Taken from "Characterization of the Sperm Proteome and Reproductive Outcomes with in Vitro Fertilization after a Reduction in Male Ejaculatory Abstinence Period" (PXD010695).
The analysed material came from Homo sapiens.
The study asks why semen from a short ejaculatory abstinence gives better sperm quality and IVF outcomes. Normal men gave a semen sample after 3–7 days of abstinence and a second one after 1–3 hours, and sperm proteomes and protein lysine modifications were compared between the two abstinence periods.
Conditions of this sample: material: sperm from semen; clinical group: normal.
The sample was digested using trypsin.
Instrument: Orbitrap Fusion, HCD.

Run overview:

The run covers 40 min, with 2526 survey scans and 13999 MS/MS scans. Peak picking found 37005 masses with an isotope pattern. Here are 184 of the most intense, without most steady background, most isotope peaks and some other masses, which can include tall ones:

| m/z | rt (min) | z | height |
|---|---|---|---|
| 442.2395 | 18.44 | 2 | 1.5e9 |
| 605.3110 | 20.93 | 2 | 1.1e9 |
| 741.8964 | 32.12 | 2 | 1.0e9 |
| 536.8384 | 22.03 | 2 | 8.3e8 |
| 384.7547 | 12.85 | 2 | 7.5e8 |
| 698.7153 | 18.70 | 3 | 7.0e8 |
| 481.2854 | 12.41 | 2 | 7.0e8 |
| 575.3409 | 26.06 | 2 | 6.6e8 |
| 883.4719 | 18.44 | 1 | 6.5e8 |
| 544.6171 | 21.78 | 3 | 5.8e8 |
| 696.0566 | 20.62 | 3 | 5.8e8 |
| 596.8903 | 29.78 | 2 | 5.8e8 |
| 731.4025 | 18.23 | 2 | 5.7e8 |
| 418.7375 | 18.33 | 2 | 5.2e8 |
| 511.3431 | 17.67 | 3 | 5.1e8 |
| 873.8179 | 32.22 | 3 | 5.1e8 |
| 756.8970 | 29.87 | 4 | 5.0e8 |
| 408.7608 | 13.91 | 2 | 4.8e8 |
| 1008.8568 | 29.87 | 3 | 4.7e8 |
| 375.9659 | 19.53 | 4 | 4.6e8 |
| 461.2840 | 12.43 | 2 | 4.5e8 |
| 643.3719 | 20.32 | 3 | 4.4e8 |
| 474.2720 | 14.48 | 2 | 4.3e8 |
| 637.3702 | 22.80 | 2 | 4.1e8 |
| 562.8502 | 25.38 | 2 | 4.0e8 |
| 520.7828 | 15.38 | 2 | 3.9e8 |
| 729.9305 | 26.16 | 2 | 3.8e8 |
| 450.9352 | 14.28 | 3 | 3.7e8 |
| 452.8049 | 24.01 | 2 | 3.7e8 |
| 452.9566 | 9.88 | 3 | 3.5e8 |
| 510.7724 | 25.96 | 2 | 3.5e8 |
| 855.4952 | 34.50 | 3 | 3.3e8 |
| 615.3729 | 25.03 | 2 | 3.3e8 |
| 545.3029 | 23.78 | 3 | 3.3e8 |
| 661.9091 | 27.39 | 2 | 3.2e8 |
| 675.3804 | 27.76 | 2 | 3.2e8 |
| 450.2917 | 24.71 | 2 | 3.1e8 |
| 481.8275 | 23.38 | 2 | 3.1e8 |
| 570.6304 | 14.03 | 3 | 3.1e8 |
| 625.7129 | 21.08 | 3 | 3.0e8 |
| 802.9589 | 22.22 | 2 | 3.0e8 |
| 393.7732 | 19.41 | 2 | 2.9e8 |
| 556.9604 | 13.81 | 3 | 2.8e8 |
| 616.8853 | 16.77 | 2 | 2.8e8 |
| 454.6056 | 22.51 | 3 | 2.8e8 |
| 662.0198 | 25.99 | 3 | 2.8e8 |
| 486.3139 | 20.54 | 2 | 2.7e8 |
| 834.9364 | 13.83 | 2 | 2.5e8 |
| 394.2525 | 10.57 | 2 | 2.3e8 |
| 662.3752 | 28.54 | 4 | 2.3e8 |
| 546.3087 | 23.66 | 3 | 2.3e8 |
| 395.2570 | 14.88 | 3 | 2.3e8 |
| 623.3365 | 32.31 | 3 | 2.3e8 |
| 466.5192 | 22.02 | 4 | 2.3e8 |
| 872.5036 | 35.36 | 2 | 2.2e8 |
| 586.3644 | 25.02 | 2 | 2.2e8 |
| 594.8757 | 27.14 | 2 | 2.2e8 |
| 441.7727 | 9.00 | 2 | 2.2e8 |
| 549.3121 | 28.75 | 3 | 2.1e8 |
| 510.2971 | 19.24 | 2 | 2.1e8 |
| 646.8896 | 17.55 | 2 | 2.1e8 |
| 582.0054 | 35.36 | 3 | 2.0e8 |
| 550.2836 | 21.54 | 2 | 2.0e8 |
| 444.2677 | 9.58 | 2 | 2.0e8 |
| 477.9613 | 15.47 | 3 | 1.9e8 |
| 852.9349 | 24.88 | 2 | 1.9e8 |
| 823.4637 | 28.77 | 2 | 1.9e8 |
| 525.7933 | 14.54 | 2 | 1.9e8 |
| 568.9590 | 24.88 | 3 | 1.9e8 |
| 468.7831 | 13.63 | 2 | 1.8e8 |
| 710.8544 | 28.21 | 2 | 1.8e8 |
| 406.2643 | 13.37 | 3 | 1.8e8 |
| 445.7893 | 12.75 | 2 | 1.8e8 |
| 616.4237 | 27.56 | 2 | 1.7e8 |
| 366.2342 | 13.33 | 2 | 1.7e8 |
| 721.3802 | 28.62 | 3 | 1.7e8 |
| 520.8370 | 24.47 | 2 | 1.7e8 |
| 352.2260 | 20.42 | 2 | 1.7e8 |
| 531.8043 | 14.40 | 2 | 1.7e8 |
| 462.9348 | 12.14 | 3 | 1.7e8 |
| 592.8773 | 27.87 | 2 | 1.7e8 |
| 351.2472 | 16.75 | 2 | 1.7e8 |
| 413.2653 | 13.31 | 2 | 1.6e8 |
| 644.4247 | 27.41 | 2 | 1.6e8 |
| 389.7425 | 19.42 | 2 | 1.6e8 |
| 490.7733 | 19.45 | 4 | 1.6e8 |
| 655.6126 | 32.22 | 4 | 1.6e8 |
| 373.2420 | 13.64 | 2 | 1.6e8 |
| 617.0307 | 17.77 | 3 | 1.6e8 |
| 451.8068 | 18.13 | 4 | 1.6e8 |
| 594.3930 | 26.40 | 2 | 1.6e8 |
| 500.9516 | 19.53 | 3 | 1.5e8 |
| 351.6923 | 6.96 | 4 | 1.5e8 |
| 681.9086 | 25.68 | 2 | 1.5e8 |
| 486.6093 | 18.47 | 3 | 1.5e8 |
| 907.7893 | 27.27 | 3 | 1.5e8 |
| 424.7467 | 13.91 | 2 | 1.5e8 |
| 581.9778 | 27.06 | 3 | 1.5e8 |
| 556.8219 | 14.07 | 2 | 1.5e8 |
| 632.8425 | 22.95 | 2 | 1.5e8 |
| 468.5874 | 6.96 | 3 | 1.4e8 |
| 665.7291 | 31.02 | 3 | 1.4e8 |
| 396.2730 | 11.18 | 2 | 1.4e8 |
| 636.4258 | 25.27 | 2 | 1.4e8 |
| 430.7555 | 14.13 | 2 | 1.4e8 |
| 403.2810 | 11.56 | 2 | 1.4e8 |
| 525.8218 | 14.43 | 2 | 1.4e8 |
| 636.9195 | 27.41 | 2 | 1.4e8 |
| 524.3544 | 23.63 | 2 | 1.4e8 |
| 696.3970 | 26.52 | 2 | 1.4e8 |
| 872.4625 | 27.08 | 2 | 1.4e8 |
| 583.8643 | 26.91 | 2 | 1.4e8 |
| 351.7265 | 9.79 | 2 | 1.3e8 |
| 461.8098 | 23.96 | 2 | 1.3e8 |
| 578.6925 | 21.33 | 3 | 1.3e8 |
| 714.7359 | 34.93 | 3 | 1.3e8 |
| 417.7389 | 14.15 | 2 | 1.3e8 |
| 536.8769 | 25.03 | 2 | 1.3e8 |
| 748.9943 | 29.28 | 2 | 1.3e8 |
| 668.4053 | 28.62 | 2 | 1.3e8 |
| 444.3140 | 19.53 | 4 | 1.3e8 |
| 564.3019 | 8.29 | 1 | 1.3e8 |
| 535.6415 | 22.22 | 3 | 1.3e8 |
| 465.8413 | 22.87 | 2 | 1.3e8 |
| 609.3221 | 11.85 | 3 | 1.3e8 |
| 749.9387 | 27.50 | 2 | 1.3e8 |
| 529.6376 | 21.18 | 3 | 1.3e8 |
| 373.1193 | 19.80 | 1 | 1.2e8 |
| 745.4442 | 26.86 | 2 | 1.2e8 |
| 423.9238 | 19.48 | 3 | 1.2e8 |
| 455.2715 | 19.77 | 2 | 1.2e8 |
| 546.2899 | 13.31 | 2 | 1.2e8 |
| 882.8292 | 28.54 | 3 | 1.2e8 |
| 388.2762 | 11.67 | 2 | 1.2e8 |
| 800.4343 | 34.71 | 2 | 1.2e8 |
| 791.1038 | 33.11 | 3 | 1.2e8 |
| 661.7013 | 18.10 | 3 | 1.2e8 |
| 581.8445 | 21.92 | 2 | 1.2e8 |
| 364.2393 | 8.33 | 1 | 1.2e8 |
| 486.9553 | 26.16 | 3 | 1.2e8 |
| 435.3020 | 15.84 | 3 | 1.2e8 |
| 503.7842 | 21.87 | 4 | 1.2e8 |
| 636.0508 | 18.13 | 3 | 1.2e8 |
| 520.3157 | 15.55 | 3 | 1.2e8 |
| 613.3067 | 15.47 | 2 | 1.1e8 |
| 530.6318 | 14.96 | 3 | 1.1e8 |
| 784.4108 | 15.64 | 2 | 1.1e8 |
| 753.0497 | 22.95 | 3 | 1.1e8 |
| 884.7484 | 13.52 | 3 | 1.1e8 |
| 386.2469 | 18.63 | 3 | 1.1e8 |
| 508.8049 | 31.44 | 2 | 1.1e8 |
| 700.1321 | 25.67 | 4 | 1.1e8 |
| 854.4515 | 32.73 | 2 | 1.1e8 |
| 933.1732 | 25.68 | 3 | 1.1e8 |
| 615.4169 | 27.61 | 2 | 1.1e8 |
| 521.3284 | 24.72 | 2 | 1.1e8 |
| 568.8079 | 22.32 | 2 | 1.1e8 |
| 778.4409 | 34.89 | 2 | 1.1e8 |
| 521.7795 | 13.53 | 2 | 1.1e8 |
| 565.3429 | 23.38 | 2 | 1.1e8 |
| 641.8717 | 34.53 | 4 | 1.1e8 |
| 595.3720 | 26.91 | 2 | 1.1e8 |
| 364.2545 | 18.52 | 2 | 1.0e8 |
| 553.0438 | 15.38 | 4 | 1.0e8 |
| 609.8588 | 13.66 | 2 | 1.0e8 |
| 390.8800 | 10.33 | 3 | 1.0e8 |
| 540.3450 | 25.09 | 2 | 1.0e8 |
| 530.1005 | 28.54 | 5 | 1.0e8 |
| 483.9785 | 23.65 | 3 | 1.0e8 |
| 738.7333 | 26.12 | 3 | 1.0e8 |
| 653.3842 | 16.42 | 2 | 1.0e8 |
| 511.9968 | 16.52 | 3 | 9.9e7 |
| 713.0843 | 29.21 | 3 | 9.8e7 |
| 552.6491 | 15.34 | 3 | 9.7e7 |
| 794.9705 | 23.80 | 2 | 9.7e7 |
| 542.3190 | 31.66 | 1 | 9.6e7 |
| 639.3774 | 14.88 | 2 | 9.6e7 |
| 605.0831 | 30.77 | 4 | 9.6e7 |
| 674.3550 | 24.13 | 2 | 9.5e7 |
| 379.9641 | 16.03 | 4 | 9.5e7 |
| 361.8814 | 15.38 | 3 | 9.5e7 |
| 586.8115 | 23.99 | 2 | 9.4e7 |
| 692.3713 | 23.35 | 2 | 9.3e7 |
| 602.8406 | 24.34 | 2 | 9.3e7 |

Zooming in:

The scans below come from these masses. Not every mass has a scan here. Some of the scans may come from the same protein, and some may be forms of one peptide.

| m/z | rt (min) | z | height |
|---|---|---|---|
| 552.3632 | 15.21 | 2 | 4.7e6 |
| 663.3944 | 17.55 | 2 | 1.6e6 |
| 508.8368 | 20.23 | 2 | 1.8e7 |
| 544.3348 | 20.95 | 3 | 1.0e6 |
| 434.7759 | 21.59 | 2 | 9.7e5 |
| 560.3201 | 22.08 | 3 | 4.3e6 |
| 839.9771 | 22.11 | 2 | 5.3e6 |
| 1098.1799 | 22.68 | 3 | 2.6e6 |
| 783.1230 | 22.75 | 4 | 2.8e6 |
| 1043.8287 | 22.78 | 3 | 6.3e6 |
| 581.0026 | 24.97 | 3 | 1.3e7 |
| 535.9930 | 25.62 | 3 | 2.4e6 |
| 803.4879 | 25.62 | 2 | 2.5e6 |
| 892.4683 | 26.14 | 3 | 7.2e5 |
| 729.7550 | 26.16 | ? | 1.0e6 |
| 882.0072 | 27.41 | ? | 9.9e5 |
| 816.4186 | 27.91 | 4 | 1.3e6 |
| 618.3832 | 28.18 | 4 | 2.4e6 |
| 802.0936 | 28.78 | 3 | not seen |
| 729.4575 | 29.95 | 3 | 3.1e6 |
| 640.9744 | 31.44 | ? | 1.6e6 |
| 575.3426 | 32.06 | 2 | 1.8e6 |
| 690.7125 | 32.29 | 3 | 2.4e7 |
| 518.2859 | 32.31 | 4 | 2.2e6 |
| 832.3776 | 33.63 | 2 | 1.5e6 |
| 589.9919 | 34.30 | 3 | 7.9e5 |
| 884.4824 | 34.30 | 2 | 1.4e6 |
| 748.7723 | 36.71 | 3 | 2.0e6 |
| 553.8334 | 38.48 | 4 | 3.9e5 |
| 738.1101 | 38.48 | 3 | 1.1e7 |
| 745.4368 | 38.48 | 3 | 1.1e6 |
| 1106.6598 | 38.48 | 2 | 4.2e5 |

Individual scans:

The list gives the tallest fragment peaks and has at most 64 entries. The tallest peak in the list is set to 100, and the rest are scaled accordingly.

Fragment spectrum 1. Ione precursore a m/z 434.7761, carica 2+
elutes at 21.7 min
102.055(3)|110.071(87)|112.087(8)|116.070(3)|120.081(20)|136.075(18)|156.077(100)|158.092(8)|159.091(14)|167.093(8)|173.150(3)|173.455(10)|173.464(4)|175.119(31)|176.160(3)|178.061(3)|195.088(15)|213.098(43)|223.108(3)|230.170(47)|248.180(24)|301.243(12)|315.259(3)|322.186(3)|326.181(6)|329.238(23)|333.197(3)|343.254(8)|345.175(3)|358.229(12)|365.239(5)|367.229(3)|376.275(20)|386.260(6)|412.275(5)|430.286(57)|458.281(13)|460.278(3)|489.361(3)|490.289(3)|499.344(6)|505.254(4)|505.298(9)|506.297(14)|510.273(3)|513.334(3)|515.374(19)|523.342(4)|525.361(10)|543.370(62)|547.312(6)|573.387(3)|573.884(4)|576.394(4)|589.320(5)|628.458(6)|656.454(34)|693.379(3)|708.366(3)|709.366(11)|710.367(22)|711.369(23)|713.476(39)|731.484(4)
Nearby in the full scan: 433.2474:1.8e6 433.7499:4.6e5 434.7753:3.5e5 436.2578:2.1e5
Assignments: no assignments
Suggested sequence: not identified

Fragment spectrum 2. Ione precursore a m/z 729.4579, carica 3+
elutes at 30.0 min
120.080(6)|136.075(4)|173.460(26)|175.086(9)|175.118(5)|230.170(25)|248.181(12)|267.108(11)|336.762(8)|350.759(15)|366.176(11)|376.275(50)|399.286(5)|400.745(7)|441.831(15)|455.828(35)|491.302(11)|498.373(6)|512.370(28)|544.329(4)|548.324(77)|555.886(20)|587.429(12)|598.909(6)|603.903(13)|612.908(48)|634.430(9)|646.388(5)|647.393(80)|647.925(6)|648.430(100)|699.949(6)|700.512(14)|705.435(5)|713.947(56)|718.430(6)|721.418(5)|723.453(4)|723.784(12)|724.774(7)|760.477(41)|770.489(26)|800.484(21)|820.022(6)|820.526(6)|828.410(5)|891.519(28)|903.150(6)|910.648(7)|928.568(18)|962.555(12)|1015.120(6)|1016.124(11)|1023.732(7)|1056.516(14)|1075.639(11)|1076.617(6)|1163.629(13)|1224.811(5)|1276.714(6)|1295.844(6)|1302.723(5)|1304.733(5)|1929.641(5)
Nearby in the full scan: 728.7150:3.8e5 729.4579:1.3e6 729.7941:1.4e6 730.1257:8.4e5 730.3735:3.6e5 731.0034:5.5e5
Assignments: {"648.430": "b8^2", "647.393": "y4", "548.324": "y3", "713.947": "b9^2", "376.275": "y1", "612.908": "b7^2", "760.477": "y5", "455.828": "b4^2", "512.370": "b5^2", "891.519": "y6", "770.489": "b10^2", "230.170": "tag ion", "555.886": "b6^2", "350.759": "b2^2", "700.512": "b2", "603.903": "b7-H2O^2", "1163.629": "y9", "962.555": "y7", "587.429": "b1", "723.784": "precursor-NH3^3", "491.302": "y2", "1023.732": "b5", "910.648": "b4", "1276.714": "y10", "820.526": "b11^2 iso1", "820.022": "b11^2", "1295.844": "b8", "705.435": "b9-NH3^2", "1224.811": "b7", "399.286": "b3^2", "723.453": "precursor-H2O^3"}
Suggested sequence: (tmt)-K(tmt)IPIISNAMLVGDK(tmt)
ID confidence: secure

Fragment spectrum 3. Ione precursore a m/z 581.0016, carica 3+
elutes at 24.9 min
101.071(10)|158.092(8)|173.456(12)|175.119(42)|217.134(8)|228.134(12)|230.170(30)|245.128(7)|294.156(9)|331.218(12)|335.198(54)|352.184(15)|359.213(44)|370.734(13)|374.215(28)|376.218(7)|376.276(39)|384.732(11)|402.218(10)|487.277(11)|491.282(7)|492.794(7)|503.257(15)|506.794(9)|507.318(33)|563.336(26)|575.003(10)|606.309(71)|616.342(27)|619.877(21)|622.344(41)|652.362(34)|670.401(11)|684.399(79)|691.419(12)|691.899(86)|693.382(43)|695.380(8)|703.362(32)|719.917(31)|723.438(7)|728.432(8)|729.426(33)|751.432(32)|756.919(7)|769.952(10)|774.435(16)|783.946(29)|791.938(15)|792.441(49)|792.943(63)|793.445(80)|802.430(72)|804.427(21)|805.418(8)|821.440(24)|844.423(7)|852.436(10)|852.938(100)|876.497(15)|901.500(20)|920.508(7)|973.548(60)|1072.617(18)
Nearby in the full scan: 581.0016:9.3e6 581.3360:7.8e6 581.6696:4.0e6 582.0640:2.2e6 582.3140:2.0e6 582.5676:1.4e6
Assignments: {"691.899": "y12^2", "684.399": "b10^2", "973.548": "y8", "335.198": "b4^2", "359.213": "b1", "175.119": "y1", "652.362": "b4-NH3", "729.426": "y6", "751.432": "b5-NH3", "719.917": "b11^2", "230.170": "tag ion", "783.946": "b12^2", "374.215": "y3", "616.342": "y5", "563.336": "b8^2", "619.877": "b9^2", "1072.617": "y9", "876.497": "y7", "503.257": "y4", "331.218": "a1", "487.277": "y8^2", "384.732": "b5^2", "101.071": "imm Q", "575.003": "precursor-H2O^3", "506.794": "b7^2", "217.134": "int. PF-CO", "158.092": "y1-NH3", "245.128": "int. PF", "376.218": "b5-NH3^2"}
Suggested sequence: (tmt)-EPGRVPFLLEAQR
ID confidence: secure

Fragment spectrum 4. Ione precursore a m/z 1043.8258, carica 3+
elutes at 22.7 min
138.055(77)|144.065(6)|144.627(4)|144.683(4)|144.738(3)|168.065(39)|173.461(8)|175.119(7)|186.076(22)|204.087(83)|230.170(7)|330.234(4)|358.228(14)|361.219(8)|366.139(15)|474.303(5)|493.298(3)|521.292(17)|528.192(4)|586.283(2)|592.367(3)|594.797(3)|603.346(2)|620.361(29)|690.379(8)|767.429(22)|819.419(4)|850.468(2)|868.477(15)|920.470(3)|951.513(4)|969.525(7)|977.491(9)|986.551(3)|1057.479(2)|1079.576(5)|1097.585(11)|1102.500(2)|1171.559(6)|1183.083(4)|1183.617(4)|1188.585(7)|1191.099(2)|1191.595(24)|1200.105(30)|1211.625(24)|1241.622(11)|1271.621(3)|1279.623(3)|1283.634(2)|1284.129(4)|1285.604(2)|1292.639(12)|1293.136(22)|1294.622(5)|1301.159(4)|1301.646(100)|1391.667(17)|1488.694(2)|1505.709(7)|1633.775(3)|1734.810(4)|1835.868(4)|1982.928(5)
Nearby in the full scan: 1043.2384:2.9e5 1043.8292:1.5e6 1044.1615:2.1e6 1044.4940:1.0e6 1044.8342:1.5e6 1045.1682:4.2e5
Assignments: {"1301.646": "Y1^2", "204.087": "HexNAc oxonium", "138.055": "HexNAc fragment oxonium", "168.065": "HexNAc-2H2O oxonium", "1200.105": "Y0^2", "620.361": "b3", "1211.625": "b8", "767.429": "b4", "186.076": "HexNAc-H2O oxonium", "521.292": "b2", "868.477": "b5", "366.139": "HexHexNAc oxonium", "358.228": "b1", "1097.585": "b7", "977.491": "y9", "690.379": "y6", "361.219": "y3", "969.525": "b6", "1188.585": "y11", "175.119": "y1", "230.170": "tag ion", "1171.559": "y11-NH3", "144.065": "HexNAc fragment oxonium", "474.303": "y4", "1079.576": "b7-H2O", "528.192": "Hex2HexNAc oxonium", "951.513": "b6-H2O", "819.419": "y7", "330.234": "a1", "920.470": "y8", "493.298": "a2", "592.367": "a3", "594.797": "y11^2", "850.468": "b5-H2O", "1285.604": "y12-NH3", "586.283": "y11-NH3^2", "603.346": "y5"}
Suggested sequence: (tmt)-QYVFTTQNPN(HexNAc2Hex2)GTESEISVR
ID confidence: probable

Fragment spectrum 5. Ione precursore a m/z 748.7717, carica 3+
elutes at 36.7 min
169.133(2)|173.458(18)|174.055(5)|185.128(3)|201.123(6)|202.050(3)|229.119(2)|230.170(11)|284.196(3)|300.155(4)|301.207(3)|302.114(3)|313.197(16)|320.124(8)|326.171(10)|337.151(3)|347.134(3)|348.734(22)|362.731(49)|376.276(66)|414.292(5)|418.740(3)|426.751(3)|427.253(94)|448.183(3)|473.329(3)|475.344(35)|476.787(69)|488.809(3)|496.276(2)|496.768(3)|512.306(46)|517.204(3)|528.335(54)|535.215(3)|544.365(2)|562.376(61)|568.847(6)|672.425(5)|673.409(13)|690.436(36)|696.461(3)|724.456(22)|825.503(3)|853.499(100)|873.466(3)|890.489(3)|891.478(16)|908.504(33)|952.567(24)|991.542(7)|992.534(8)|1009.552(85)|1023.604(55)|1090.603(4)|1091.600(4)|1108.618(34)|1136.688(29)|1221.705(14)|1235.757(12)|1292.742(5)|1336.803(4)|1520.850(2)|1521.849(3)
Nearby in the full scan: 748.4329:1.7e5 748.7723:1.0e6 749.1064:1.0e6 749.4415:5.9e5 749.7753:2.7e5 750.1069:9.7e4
Assignments: {"853.499": "b6", "1009.552": "y6", "376.276": "y1", "562.376": "y3", "1023.604": "b8", "528.335": "b3", "690.436": "y4", "475.344": "y2", "1108.618": "y7", "908.504": "y5", "1136.688": "b9", "952.567": "b7", "724.456": "b5", "891.478": "y5-NH3", "1221.705": "y8", "673.409": "y4-NH3", "1235.757": "b10", "230.170": "tag ion", "326.171": "int. PVE", "992.534": "y6-NH3", "320.124": "int. TW(diox)", "991.542": "y6-H2O", "201.123": "int. VT", "672.425": "y4-H2O", "1292.742": "y9", "414.292": "b2", "300.155": "int. EVA", "1091.600": "y7-NH3", "1090.603": "y7-H2O", "1336.803": "b11", "448.183": "int. TW(diox)Q", "284.196": "int. VAL", "347.134": "int. W(diox)Q", "301.207": "b1", "890.489": "y5-H2O", "535.215": "int. TW(diox)QS", "1521.849": "y11 iso1", "185.128": "int. AL", "302.114": "int. TW(diox)-H2O", "696.461": "a5", "825.503": "a6", "496.768": "y6-NH3^2", "544.365": "y3-H2O", "496.276": "y6-H2O^2", "229.119": "int. VE", "1520.850": "y11"}
Suggested sequence: (tmt)-ALNPVEVALVTW(diox)QSVK(tmt)
ID confidence: probable

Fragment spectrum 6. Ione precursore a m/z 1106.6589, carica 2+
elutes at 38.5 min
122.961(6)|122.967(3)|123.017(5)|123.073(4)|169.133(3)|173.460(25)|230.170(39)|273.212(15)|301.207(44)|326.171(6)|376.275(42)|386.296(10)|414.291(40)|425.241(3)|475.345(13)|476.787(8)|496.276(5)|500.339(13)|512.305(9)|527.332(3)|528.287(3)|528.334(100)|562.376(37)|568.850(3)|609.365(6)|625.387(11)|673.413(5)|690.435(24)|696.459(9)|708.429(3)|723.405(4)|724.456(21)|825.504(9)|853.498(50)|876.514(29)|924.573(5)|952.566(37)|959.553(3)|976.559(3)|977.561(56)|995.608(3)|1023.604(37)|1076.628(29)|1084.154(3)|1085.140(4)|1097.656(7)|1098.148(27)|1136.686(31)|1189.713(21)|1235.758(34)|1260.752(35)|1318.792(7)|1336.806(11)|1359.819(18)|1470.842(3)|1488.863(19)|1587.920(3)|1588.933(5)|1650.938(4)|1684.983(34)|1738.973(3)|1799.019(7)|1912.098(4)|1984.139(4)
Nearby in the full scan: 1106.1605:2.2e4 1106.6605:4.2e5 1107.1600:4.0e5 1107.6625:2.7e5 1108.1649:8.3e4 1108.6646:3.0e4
Compared with scan 5, this peptide measures about 31.99 Da lighter. Shared peaks include scan 5's b8, b9, b10, b11, y1, y2, y3 and y4. Moved by the same mass: that scan's y5 to 876.514, y6 to 977.561, y7 to 1076.628, y8 to 1189.713, y9 to 1260.752.
Assignments: {"528.334": "b3", "977.561": "y6", "853.498": "b6", "301.207": "b1", "376.275": "y1", "414.291": "b2", "230.170": "tag ion", "562.376": "y3", "1023.604": "b8", "952.566": "b7", "1260.752": "y9", "1684.983": "y13", "1235.758": "b10", "1136.686": "b9", "1076.628": "y7", "876.514": "y5", "1098.148": "precursor-NH3^2", "690.435": "y4", "724.456": "b5", "1189.713": "y8", "1488.863": "y11", "1359.819": "y10", "273.212": "a1", "475.345": "y2", "500.339": "a3", "625.387": "b4", "1336.806": "b11", "386.296": "a2", "825.504": "a6", "696.459": "a5", "1799.019": "y14", "1097.656": "precursor-H2O^2", "1318.792": "b11-H2O", "609.365": "int. PVEVAL", "326.171": "int. PVE", "924.573": "a7", "673.413": "y4-NH3", "496.276": "int. PVEVA", "1588.933": "y12 iso1", "1912.098": "y15", "1650.938": "b13", "1587.920": "y12", "959.553": "y6-H2O", "995.608": "a8", "425.241": "int. PVEV", "1470.842": "y11-H2O"}
Suggested sequence: (tmt)-ALNPVEVALVTWQSVK(tmt)
ID confidence: secure

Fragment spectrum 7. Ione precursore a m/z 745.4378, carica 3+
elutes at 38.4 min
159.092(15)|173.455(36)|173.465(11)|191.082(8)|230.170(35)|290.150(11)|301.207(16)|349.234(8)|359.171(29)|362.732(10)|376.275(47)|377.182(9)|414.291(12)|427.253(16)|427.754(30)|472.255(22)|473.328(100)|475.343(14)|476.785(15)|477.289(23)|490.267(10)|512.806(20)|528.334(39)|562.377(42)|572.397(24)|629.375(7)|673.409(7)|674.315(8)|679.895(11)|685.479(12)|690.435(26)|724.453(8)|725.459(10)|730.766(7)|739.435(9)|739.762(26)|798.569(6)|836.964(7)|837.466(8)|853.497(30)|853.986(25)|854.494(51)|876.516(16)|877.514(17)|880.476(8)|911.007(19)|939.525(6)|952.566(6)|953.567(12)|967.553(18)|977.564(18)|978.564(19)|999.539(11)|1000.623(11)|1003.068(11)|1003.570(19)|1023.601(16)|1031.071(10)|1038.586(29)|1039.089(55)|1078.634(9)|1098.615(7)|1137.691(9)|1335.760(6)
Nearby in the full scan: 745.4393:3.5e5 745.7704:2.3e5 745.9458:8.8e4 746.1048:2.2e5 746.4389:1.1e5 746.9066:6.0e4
Assignments: no assignments
Suggested sequence: no peptide assigned

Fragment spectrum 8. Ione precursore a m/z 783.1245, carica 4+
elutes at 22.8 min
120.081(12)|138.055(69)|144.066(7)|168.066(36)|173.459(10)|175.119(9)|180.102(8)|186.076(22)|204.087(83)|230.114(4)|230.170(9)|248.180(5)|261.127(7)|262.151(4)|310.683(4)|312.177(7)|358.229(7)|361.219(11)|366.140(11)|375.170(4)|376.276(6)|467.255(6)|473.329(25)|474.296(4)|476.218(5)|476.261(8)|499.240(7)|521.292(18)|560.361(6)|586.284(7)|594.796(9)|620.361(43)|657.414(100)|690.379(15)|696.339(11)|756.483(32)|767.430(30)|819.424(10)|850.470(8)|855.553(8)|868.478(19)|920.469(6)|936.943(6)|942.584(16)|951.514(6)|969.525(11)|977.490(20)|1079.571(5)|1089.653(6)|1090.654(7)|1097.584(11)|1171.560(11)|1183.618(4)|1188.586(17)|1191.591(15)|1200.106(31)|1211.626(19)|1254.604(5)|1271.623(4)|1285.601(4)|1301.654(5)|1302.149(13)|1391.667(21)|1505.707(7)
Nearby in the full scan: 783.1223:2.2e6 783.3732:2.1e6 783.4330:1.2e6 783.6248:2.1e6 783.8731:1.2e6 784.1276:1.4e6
Assignments: {"204.087": "HexNAc oxonium", "138.055": "HexNAc fragment oxonium", "620.361": "b3", "168.066": "HexNAc-2H2O oxonium", "1200.106": "Y0^2", "767.430": "b4", "186.076": "HexNAc-H2O oxonium", "977.490": "y9", "868.478": "b5", "1211.626": "b8", "521.292": "b2", "1188.586": "y11", "690.379": "y6", "1302.149": "Y1^2 iso1", "120.081": "imm F", "361.219": "y3", "1171.560": "y11-NH3", "1097.584": "b7", "366.140": "HexHexNAc oxonium", "969.525": "b6", "819.424": "y7", "230.170": "tag ion", "594.796": "y11^2", "175.119": "y1", "850.470": "b5-H2O", "358.229": "b1", "586.284": "y11-NH3^2", "144.066": "HexNAc fragment oxonium", "951.514": "b6-H2O", "920.469": "y8", "1301.654": "Y1^2", "1079.571": "b7-H2O", "230.114": "int. TQ", "1285.601": "y12-NH3"}
Suggested sequence: (tmt)-QYVFTTQNPN(HexNAc2Hex2)GTESEISVR
ID confidence: probable

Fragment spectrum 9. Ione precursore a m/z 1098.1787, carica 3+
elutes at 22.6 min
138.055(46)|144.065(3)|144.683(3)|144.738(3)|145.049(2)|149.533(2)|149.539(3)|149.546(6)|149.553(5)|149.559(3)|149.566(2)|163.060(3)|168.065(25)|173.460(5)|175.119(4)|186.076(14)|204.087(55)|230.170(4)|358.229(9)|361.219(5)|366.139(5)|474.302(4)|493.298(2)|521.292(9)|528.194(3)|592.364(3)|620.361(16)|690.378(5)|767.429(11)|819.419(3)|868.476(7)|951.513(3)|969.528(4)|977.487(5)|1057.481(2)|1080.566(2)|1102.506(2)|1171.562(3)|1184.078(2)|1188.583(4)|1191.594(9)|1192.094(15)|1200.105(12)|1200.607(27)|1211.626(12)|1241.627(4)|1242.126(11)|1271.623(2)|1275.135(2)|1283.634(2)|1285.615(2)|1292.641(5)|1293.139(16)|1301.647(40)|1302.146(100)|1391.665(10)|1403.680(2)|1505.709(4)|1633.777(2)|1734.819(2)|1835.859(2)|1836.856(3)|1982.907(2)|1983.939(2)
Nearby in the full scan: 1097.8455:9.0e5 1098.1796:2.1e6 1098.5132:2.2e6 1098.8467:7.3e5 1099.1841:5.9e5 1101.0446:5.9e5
Assignments: {"1302.146": "Y1^2 iso1", "204.087": "HexNAc oxonium", "138.055": "HexNAc fragment oxonium", "1301.647": "Y1^2", "1200.607": "Y0^2 iso1", "168.065": "HexNAc-2H2O oxonium", "620.361": "b3", "186.076": "HexNAc-H2O oxonium", "1200.105": "Y0^2", "1211.626": "b8", "767.429": "b4", "521.292": "b2", "358.229": "b1", "868.476": "b5", "366.139": "HexHexNAc oxonium", "361.219": "y3", "690.378": "y6", "977.487": "y9", "175.119": "y1", "969.528": "b6", "1188.583": "y11", "474.302": "y4", "230.170": "tag ion", "144.065": "HexNAc fragment oxonium", "1171.562": "y11-NH3", "528.194": "Hex2HexNAc oxonium", "592.364": "a3", "951.513": "b6-H2O", "819.419": "y7", "493.298": "a2"}
Suggested sequence: (tmt)-QYVFTTQNPNGTESEISVR with an N-glycan of about 892 Da, composition not settled, taking the precursor as the M+1 isotope peak
ID confidence: probable

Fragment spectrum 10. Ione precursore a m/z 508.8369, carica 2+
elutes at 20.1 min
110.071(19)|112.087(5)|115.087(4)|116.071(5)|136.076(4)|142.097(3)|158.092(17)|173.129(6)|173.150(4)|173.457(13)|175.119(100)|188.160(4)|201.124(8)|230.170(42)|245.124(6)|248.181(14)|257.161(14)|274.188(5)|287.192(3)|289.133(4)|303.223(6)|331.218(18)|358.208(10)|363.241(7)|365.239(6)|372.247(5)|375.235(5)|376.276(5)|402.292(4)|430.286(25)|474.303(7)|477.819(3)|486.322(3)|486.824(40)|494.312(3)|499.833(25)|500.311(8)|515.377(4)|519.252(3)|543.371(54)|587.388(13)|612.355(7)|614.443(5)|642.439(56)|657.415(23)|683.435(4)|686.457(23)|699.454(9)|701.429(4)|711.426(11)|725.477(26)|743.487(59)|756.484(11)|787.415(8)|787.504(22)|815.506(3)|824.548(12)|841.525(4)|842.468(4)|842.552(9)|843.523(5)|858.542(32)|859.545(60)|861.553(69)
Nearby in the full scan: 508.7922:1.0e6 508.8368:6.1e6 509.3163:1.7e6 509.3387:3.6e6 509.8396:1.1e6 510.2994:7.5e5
Assignments: {"175.119": "y1", "743.487": "b5", "642.439": "b4", "543.371": "b3", "230.170": "tag ion", "725.477": "b5-H2O", "499.833": "precursor-H2O^2", "430.286": "b2", "686.457": "y6", "331.218": "b1", "158.092": "y1-NH3", "257.161": "y2-NH3", "587.388": "y5", "824.548": "b6-H2O", "358.208": "y3-NH3", "842.552": "b6", "201.124": "int. VT", "474.303": "y4", "173.129": "int. VT-CO", "303.223": "a1", "112.087": "imm R-NH3", "375.235": "y3", "274.188": "y2", "614.443": "a4", "402.292": "a2", "515.377": "a3"}
Suggested sequence: (tmt)-TVLVTVR
ID confidence: secure

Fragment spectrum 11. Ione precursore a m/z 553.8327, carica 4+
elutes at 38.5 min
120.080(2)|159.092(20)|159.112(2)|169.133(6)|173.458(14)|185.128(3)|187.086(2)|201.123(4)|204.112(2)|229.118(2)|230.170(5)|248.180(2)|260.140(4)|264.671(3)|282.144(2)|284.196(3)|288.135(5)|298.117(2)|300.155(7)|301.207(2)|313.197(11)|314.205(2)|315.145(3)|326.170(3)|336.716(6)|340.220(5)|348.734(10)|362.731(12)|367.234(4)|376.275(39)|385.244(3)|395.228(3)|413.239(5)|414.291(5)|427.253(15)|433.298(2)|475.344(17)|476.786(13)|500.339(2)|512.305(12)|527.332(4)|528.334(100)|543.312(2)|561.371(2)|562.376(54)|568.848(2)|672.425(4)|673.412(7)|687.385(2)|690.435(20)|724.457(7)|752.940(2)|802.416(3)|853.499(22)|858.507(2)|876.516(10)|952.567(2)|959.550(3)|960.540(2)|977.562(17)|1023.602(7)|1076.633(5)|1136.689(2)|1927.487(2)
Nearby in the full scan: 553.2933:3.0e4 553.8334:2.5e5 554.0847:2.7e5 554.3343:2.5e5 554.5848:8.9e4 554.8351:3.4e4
The same neutral mass as scan 6, at another charge and at about the same time. Recurring here: scan 6's b9, y1, y2, y3, y4, y5, y6 and y7.
Assignments: {"528.334": "b3", "562.376": "y3", "376.275": "y1", "853.499": "b6", "159.092": "imm W", "690.435": "y4", "475.344": "y2", "977.562": "y6", "876.516": "y5", "300.155": "int. EVA", "1023.602": "b8", "673.412": "y4-NH3", "724.457": "b5", "336.716": "y4-H2O^2", "288.135": "int. TW", "413.239": "int. EVAL", "1076.633": "y7", "414.291": "b2", "230.170": "tag ion", "260.140": "int. TW-CO", "201.123": "int. VT", "672.425": "y4-H2O", "284.196": "int. VAL", "315.145": "int. WQ", "185.128": "int. AL", "385.244": "int. ALVT", "326.170": "int. PVE", "959.550": "y6-H2O", "952.567": "b7", "229.118": "int. VE", "282.144": "int. EVA-H2O", "1136.689": "b9", "858.507": "y5-H2O", "301.207": "b1", "314.205": "int. LVT", "960.540": "y6-NH3", "500.339": "a3"}
Suggested sequence: (tmt)-ALNPVEVALVTWQSVK(tmt)
ID confidence: secure

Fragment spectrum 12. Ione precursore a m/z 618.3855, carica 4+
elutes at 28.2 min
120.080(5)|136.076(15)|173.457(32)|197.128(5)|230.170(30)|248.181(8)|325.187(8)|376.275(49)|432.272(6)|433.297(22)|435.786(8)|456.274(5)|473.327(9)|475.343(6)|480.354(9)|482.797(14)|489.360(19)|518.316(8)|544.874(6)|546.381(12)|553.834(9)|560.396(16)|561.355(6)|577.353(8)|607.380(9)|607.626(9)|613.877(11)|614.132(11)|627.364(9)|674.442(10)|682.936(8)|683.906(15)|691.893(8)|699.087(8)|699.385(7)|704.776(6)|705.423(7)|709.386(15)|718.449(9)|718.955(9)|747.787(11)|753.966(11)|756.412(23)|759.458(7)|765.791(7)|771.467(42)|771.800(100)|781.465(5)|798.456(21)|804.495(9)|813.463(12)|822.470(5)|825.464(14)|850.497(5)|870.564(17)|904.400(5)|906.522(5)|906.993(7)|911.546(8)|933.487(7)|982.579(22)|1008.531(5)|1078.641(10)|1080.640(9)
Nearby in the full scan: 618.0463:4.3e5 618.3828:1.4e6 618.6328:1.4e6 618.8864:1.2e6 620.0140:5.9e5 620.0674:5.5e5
Assignments: {"376.275": "y1", "230.170": "tag ion", "756.412": "b9^2", "482.797": "b4^2", "613.877": "precursor-H2O^4", "753.966": "y9^2", "614.132": "precursor-NH3^4", "718.955": "y8^2 iso1", "480.354": "y4^2", "804.495": "y10^2", "718.449": "y8^2", "553.834": "b6^2", "699.087": "b12^3", "682.936": "y7^2", "518.316": "b5^2", "691.893": "b8^2", "704.776": "y12^3", "432.272": "b3^2", "544.874": "y5^2", "120.080": "imm F"}
Suggested sequence: (tmt)-EK(tmt)FTAAEFEILK(tmt)K(tmt)
ID confidence: probable

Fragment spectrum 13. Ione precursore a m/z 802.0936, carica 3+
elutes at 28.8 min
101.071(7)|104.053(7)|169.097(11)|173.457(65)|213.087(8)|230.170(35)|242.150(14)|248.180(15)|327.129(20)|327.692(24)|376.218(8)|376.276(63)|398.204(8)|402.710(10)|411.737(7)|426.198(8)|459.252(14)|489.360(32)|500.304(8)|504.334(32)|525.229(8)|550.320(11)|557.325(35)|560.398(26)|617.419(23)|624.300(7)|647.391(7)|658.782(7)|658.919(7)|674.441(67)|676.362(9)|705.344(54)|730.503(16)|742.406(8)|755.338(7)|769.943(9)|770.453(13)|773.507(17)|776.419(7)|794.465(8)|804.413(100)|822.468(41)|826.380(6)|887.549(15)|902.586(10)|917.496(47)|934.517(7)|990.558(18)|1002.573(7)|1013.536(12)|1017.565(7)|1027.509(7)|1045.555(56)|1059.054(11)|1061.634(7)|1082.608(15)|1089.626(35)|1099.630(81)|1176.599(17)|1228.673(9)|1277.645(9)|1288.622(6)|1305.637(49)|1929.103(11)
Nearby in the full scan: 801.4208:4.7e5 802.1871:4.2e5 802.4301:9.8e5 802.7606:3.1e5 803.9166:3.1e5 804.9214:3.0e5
Assignments: {"804.413": "b5", "1099.630": "y8", "674.441": "y4", "376.276": "y1", "1045.555": "b7", "705.344": "b4", "1305.637": "b9", "917.496": "b6", "230.170": "tag ion", "489.360": "y2", "560.398": "y3", "327.129": "int. PDN", "1176.599": "b8", "773.507": "y5", "887.549": "y6", "1082.608": "y8-NH3", "242.150": "int. LQ", "550.320": "y8^2", "1277.645": "a9", "1228.673": "y9", "213.087": "int. PD", "426.198": "int. PDNV", "1017.565": "a7", "104.053": "imm M", "101.071": "imm Q", "776.419": "a5", "1002.573": "y7", "1288.622": "b9-NH3"}
Suggested sequence: (tmt)-VC(cam)SEVLQMEPDNVNALK(tmt)
ID confidence: secure

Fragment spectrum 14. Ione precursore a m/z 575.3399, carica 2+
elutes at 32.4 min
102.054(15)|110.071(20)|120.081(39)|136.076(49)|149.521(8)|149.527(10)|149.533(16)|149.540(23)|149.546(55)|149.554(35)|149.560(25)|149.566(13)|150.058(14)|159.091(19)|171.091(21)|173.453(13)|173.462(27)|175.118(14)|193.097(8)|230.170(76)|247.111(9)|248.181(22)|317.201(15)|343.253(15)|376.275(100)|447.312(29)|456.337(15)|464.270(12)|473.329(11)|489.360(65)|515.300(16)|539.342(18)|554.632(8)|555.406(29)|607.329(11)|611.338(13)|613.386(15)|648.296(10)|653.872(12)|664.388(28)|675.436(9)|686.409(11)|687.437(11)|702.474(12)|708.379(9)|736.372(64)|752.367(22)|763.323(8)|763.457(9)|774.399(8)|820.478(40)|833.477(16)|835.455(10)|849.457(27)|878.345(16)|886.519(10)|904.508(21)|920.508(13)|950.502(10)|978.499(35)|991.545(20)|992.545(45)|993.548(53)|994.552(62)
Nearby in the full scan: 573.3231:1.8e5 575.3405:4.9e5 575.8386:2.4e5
Assignments: no assignments
Suggested sequence: unidentified

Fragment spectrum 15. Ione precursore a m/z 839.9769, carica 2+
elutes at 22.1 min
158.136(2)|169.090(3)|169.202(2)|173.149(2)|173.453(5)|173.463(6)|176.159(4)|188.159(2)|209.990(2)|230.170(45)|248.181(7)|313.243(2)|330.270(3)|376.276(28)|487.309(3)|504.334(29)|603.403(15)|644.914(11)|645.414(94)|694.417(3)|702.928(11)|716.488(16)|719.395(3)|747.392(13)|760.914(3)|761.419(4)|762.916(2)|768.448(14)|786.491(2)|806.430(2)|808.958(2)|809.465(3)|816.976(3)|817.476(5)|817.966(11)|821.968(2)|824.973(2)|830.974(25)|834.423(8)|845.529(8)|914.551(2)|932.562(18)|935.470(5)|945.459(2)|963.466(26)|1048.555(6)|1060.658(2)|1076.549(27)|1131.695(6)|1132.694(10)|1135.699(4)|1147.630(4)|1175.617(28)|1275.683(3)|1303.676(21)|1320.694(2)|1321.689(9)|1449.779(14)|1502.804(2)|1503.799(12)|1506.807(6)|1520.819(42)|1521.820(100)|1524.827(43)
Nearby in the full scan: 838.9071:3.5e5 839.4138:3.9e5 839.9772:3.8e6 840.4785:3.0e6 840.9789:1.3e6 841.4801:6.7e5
Assignments: {"645.414": "y7^2", "230.170": "tag ion", "504.334": "y2", "1175.617": "b8", "376.276": "y1", "1076.549": "b7", "963.466": "b6", "830.974": "precursor-H2O^2", "1303.676": "b9", "932.562": "y6", "716.488": "y4", "603.403": "y3", "768.448": "y9^2", "747.392": "b4", "702.928": "y8^2", "834.423": "b5", "845.529": "y5", "1048.555": "a7", "935.470": "a6", "1147.630": "a8", "694.417": "y8-NH3^2", "719.395": "a4", "487.309": "y2-NH3", "1275.683": "a9", "806.430": "a5", "945.459": "b6-H2O", "914.551": "y6-H2O"}
Suggested sequence: (ac)-TMDK(tmt)SELVQK(tmt)
ID confidence: secure

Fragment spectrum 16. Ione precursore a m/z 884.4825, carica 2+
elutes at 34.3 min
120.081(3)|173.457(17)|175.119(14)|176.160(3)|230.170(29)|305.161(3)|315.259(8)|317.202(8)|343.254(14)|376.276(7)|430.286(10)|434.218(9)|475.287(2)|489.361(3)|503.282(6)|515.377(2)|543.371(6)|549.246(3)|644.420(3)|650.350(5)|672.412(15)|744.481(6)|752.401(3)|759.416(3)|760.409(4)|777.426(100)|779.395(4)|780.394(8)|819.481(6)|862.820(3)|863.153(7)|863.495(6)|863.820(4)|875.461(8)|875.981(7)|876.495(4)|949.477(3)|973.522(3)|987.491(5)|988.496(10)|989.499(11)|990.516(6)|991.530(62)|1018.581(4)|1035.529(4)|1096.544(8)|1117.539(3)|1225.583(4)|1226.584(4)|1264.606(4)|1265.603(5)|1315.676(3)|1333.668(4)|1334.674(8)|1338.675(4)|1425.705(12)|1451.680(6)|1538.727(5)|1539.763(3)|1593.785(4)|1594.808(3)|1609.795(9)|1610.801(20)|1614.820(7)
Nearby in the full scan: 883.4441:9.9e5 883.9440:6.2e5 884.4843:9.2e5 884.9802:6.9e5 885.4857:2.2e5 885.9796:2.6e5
Assignments: {"777.426": "y7", "991.530": "b7", "230.170": "tag ion", "672.412": "b4", "175.119": "y1", "343.254": "b1", "1425.705": "y13", "430.286": "b2", "315.259": "a1", "1096.544": "y10", "819.481": "b5", "543.371": "b3", "876.495": "b6", "1226.584": "y11 iso1", "1338.675": "y12", "1225.583": "y11", "949.477": "y9", "120.081": "imm F", "1315.676": "b11-H2O", "644.420": "a4", "759.416": "y7-H2O", "305.161": "y2-NH3", "973.522": "b7-H2O", "515.377": "a3"}
Suggested sequence: (tmt)-LSLEFGDPASSLFR
ID confidence: secure
Probably mixed in: (tmt)-SWFEPLVEDMQR, charge 2, m/z 883.44; its peaks: y3 434.218, b2 503.282, y4 549.246, b3 650.350, b4 779.395, y8 987.491

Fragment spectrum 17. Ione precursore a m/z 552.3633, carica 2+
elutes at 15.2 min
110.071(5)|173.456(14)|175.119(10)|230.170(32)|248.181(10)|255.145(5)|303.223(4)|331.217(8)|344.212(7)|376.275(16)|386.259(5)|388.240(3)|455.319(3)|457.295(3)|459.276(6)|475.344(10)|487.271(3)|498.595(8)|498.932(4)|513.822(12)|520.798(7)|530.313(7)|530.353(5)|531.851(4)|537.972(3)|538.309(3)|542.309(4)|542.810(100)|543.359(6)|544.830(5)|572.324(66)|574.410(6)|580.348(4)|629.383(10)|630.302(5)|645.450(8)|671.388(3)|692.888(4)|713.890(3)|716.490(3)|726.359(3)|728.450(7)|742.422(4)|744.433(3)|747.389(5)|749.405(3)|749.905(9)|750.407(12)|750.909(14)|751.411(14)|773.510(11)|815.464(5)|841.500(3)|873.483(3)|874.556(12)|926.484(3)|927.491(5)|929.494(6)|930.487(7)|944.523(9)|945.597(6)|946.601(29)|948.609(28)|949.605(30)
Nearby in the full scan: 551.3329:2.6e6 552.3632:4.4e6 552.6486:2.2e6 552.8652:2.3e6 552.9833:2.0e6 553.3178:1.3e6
Assignments: {"230.170": "tag ion", "376.275": "y1", "773.510": "y6", "629.383": "b5", "475.344": "y2", "645.450": "y4", "331.217": "b1", "530.313": "b4", "728.450": "b6", "543.359": "precursor-H2O^2", "574.410": "y3", "459.276": "b3", "303.223": "a1", "388.240": "b2", "716.490": "y5"}
Suggested sequence: (tmt)-TGAAVVK(tmt)
ID confidence: secure

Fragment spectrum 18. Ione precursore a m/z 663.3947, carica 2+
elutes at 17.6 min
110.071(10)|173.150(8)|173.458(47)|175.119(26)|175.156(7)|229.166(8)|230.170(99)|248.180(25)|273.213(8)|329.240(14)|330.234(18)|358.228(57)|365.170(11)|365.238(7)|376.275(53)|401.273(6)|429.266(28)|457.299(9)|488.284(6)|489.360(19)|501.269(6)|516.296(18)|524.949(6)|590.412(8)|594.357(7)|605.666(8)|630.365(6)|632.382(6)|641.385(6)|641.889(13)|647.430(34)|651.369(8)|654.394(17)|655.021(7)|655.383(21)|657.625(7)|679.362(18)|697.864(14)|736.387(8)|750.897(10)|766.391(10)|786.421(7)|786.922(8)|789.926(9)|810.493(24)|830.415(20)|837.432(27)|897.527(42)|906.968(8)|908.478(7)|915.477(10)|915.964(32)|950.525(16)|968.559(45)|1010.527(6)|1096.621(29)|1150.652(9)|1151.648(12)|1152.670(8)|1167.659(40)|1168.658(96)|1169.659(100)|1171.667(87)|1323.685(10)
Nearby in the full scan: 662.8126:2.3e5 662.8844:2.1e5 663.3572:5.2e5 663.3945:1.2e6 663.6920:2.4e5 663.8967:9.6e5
Assignments: {"230.170": "tag ion", "358.228": "b1", "376.275": "y1", "968.559": "y7", "897.527": "y6", "647.430": "y4", "429.266": "b2", "837.432": "b6", "810.493": "y5", "489.360": "y2", "516.296": "b3", "679.362": "b4", "330.234": "a1", "654.394": "precursor-H2O^2", "950.525": "b7", "590.412": "y3", "651.369": "a4", "736.387": "b5", "401.273": "a2"}
Suggested sequence: (tmt)-QASYGTIK(tmt)
ID confidence: secure

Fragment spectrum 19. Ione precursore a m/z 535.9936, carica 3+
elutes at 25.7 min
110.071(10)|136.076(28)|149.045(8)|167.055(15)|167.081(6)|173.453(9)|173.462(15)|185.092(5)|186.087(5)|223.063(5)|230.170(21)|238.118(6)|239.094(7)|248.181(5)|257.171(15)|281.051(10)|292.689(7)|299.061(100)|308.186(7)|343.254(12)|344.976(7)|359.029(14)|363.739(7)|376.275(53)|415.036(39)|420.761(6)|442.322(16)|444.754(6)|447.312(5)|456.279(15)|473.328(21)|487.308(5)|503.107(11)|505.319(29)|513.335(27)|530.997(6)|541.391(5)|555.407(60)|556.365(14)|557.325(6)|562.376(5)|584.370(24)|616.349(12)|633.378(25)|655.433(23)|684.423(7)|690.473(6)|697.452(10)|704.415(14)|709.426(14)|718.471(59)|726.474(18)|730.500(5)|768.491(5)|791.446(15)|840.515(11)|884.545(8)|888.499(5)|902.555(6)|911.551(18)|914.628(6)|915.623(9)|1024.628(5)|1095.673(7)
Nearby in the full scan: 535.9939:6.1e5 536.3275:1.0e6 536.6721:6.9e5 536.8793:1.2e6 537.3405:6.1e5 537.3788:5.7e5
Assignments: {"555.407": "b3", "718.471": "b4", "376.275": "y1", "505.319": "y2", "136.076": "imm Y", "633.378": "y3", "230.170": "tag ion", "442.322": "b2", "791.446": "y5", "704.415": "y4", "616.349": "y3-NH3", "343.254": "b1", "884.545": "b6-H2O", "308.186": "y3-H2O^2", "690.473": "a4", "902.555": "b6", "444.754": "y6^2", "888.499": "y6", "487.308": "y2-H2O"}
Suggested sequence: (tmt)-LVLYPSAQEK(tmt)
ID confidence: secure

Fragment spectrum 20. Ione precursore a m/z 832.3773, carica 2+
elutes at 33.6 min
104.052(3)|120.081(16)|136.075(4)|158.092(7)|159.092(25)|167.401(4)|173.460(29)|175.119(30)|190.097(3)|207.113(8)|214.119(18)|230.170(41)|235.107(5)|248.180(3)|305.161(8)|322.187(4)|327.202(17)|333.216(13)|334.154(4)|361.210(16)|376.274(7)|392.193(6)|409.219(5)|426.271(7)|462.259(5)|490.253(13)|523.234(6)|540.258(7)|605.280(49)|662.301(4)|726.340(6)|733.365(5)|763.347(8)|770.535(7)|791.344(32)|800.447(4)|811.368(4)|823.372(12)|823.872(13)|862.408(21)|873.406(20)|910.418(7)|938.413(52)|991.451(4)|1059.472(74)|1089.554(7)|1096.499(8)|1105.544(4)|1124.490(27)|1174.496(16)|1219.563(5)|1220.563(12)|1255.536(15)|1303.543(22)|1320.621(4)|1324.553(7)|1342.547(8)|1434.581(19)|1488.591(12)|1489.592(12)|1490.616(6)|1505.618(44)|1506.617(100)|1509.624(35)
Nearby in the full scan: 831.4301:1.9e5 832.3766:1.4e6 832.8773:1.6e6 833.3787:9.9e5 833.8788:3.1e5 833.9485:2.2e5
Assignments: {"1059.472": "y8", "938.413": "b6", "605.280": "b3", "230.170": "tag ion", "791.344": "b5", "175.119": "y1", "1124.490": "b7", "159.092": "imm W", "1303.543": "y10", "873.406": "y6", "361.210": "b1", "1174.496": "y9", "120.081": "imm F", "1255.536": "b8", "823.872": "precursor-H2O^2 iso1", "490.253": "b2", "333.216": "a1", "823.372": "precursor-H2O^2", "1096.499": "a7", "763.347": "a5", "207.113": "int. SF-CO", "305.161": "y2-NH3", "540.258": "y4", "910.418": "a6", "158.092": "y1-NH3", "1324.553": "b9-H2O", "726.340": "y5", "392.193": "y3-NH3", "523.234": "y4-NH3", "235.107": "int. SF", "409.219": "y3", "462.259": "a2", "662.301": "b4", "322.187": "y2", "334.154": "int. FW", "104.052": "imm M"}
Suggested sequence: (tmt)-MEDGEFWMSFR
ID confidence: secure

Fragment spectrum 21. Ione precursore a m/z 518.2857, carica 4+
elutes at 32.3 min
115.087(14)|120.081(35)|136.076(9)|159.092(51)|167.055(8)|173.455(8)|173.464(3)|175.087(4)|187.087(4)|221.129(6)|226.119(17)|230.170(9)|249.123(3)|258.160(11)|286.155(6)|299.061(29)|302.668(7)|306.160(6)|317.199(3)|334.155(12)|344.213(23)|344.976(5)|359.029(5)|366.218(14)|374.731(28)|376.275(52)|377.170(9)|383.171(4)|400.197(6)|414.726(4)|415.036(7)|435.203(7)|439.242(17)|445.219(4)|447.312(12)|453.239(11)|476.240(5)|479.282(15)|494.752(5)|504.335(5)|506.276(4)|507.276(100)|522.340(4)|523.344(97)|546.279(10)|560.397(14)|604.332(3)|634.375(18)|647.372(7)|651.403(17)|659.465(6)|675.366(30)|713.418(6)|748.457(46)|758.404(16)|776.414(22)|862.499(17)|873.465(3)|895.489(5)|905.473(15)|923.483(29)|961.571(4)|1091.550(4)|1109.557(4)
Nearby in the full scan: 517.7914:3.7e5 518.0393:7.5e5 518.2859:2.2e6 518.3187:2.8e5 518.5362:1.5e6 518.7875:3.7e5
Assignments: {"507.276": "b2", "523.344": "y2", "376.275": "y1", "159.092": "imm W", "748.457": "y4", "120.081": "imm F", "675.366": "b4", "923.483": "b6", "374.731": "y4^2", "344.213": "b1", "776.414": "b5", "634.375": "y3-NH3", "862.499": "y5", "651.403": "y3", "226.119": "int. PQ", "758.404": "b5-H2O", "905.473": "b6-H2O", "479.282": "a2", "366.218": "y4-NH3^2", "334.155": "int. FW", "258.160": "int. WV-CO", "230.170": "tag ion", "136.076": "imm Y", "647.372": "a4", "435.203": "int. TFW", "400.197": "int. WVN", "286.155": "int. WV", "221.129": "int. TF-CO", "306.160": "int. FW-CO", "895.489": "a6", "1109.557": "b7", "961.571": "y6", "1091.550": "b7-H2O", "249.123": "int. TF", "604.332": "b3"}
Suggested sequence: (tmt)-NYPATFWVNPQFK(tmt)
ID confidence: secure

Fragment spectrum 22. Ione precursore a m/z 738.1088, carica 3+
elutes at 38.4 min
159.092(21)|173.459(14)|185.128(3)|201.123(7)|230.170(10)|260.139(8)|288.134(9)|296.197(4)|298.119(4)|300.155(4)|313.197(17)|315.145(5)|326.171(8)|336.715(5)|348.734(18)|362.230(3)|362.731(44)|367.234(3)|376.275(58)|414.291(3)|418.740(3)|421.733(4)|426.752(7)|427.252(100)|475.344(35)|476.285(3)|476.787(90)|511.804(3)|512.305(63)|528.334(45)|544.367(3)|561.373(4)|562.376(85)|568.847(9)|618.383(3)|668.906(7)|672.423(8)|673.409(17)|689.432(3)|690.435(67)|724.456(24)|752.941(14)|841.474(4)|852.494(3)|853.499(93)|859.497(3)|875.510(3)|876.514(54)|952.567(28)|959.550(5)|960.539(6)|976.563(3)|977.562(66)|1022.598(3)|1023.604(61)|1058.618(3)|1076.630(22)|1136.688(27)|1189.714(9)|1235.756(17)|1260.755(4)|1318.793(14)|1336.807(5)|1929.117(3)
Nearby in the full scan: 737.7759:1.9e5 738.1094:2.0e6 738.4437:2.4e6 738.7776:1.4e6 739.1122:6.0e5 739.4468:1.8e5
The same neutral mass as scan 6, in a different charge state and at about the same time. The peaks in common include scan 6's y2, y3, y4, y5, y6, y7, y8 and y9.
Assignments: {"853.499": "b6", "562.376": "y3", "690.435": "y4", "977.562": "y6", "1023.604": "b8", "376.275": "y1", "876.514": "y5", "528.334": "b3", "475.344": "y2", "952.567": "b7", "1136.688": "b9", "724.456": "b5", "1076.630": "y7", "159.092": "imm W", "673.409": "y4-NH3", "1235.756": "b10", "1318.793": "b11-H2O", "230.170": "tag ion", "1189.714": "y8", "288.134": "int. TW", "672.423": "y4-H2O", "326.171": "int. PVE", "260.139": "int. TW-CO", "201.123": "int. VT", "960.539": "y6-NH3", "315.145": "int. WQ", "1336.807": "b11", "959.550": "y6-H2O", "336.715": "y4-H2O^2", "300.155": "int. EVA", "1260.755": "y9", "414.291": "b2", "1058.618": "y7-H2O", "185.128": "int. AL", "544.367": "y3-H2O"}
Suggested sequence: (tmt)-ALNPVEVALVTWQSVK(tmt)
ID confidence: secure

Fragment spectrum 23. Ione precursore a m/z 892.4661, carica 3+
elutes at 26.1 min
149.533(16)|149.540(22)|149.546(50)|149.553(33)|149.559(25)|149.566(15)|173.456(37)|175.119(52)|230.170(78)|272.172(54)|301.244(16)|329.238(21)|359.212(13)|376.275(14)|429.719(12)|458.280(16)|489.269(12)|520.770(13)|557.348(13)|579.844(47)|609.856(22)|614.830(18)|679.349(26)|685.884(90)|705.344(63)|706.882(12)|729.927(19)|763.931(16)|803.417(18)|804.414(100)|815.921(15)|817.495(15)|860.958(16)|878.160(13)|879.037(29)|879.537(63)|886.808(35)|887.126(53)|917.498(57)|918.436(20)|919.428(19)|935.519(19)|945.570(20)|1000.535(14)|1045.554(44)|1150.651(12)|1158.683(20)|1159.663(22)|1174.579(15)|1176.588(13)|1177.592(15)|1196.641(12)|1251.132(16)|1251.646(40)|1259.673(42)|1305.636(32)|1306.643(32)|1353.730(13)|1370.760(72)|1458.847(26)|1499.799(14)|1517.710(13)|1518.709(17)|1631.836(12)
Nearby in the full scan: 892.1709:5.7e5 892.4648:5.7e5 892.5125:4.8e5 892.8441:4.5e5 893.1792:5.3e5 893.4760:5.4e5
Against scan 13, this peptide measures about 271.12 Da heavier. Recurring here: that scan's b4, b5, b6, b7, b8 and b9. Shifted by that mass, divided by the ion's charge: that scan's y4 to 945.570 (y6 here), y6 to 1158.683 (y8 here), y8 to 1370.760 (y10 here), y8^2 to 685.884 (y10^2 here), y9 to 1499.799 (y11 here).
Assignments: {"804.414": "b5", "685.884": "y10^2", "230.170": "tag ion", "1370.760": "y10", "705.344": "b4", "917.498": "b6", "175.119": "y1", "579.844": "y8^2", "1045.554": "b7", "1306.643": "b9 iso1", "1305.636": "b9", "329.238": "b1", "945.570": "y6", "1158.683": "y8", "1518.709": "b11 iso1", "1251.132": "b18^2", "301.244": "a1", "1177.592": "b8 iso1", "815.921": "y12^2", "1499.799": "y11", "1176.588": "b8", "1353.730": "y10-NH3", "1517.710": "b11", "489.269": "b2"}
Suggested sequence: (tmt)-VC(cam)SEVLQMEPDNVNALK(tmt)DR
ID confidence: secure

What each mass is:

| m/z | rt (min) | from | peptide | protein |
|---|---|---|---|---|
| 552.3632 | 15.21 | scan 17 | (tmt)-TGAAVVK(tmt) | NUP210L |
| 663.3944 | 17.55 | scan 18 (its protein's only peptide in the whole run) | (tmt)-QASYGTIK(tmt) | SLC25A30 (or a close relative) (rests on one peptide) |
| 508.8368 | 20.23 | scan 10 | (tmt)-TVLVTVR | NUP210L |
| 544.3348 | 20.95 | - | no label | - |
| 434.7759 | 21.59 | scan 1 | no label | - |
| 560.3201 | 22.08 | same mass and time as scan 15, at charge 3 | (ac)-TMDK(tmt)SELVQK(tmt) | YWHAB |
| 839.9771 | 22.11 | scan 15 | (ac)-TMDK(tmt)SELVQK(tmt) | YWHAB |
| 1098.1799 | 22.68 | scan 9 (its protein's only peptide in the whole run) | (tmt)-QYVFTTQNPNGTESEISVR carrying about 892 Da of N-glycan of unsettled composition, taking the precursor as the M+1 isotope peak | EQTN (rests on one peptide) |
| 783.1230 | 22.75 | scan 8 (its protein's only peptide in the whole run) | (tmt)-QYVFTTQNPN(HexNAc2Hex2)GTESEISVR | EQTN (rests on one peptide) |
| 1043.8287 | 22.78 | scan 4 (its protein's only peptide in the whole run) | (tmt)-QYVFTTQNPN(HexNAc2Hex2)GTESEISVR | EQTN (rests on one peptide) |
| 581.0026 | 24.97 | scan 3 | (tmt)-EPGRVPFLLEAQR | NUP210L |
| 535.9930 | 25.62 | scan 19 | (tmt)-LVLYPSAQEK(tmt) | PDE12 |
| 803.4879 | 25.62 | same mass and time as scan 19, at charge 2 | (tmt)-LVLYPSAQEK(tmt) | PDE12 |
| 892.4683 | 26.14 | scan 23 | (tmt)-VC(cam)SEVLQMEPDNVNALK(tmt)DR | DNAJC3 |
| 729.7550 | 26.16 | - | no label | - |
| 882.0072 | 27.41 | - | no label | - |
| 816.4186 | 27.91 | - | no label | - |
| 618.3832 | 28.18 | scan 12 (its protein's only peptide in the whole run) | (tmt)-EK(tmt)FTAAEFEILK(tmt)K(tmt) | IFT52 (rests on one peptide) |
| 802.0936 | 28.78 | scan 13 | (tmt)-VC(cam)SEVLQMEPDNVNALK(tmt) | DNAJC3 |
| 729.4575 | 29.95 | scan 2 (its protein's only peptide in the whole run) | (tmt)-K(tmt)IPIISNAMLVGDK(tmt) | ACSBG2 (rests on one peptide) |
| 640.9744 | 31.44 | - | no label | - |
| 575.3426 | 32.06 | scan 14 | no label | - |
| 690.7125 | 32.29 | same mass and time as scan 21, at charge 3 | (tmt)-NYPATFWVNPQFK(tmt) | CAPN1 |
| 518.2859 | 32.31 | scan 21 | (tmt)-NYPATFWVNPQFK(tmt) | CAPN1 |
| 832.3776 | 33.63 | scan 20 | (tmt)-MEDGEFWMSFR | CAPN1 |
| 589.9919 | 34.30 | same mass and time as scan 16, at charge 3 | (tmt)-LSLEFGDPASSLFR | PDE12 |
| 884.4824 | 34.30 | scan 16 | (tmt)-LSLEFGDPASSLFR | PDE12 |
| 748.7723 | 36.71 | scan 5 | (tmt)-ALNPVEVALVTW(diox)QSVK(tmt) | NUP210L |
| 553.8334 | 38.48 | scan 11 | (tmt)-ALNPVEVALVTWQSVK(tmt) | NUP210L |
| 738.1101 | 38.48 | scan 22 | (tmt)-ALNPVEVALVTWQSVK(tmt) | NUP210L |
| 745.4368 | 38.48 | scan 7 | no label | - |
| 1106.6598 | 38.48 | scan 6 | (tmt)-ALNPVEVALVTWQSVK(tmt) | NUP210L |

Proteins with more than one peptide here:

- Scans 3, 5, 6, 10, 11, 17 and 22: 4 peptides of Nuclear pore membrane glycoprotein 210-like (NUP210L, Q5VU65). These scans cover residues 51-63, 224-230, 656-671 and 999-1005 of its 1888 residues.
- Scans 13 and 23: 2 peptides of DnaJ homolog subfamily C member 3 (DNAJC3, Q13217). These scans cover residues 328-346 of its 504 residues.
- Scans 16 and 19: 2 peptides of 2',5'-phosphodiesterase 12 (PDE12, Q6L8Q7). These scans cover residues 183-196 and 418-427 of its 609 residues.
- Scans 20 and 21: 2 peptides of Calpain-1 catalytic subunit (CAPN1, P07384). These scans cover residues 329-339 and 386-398 of its 714 residues.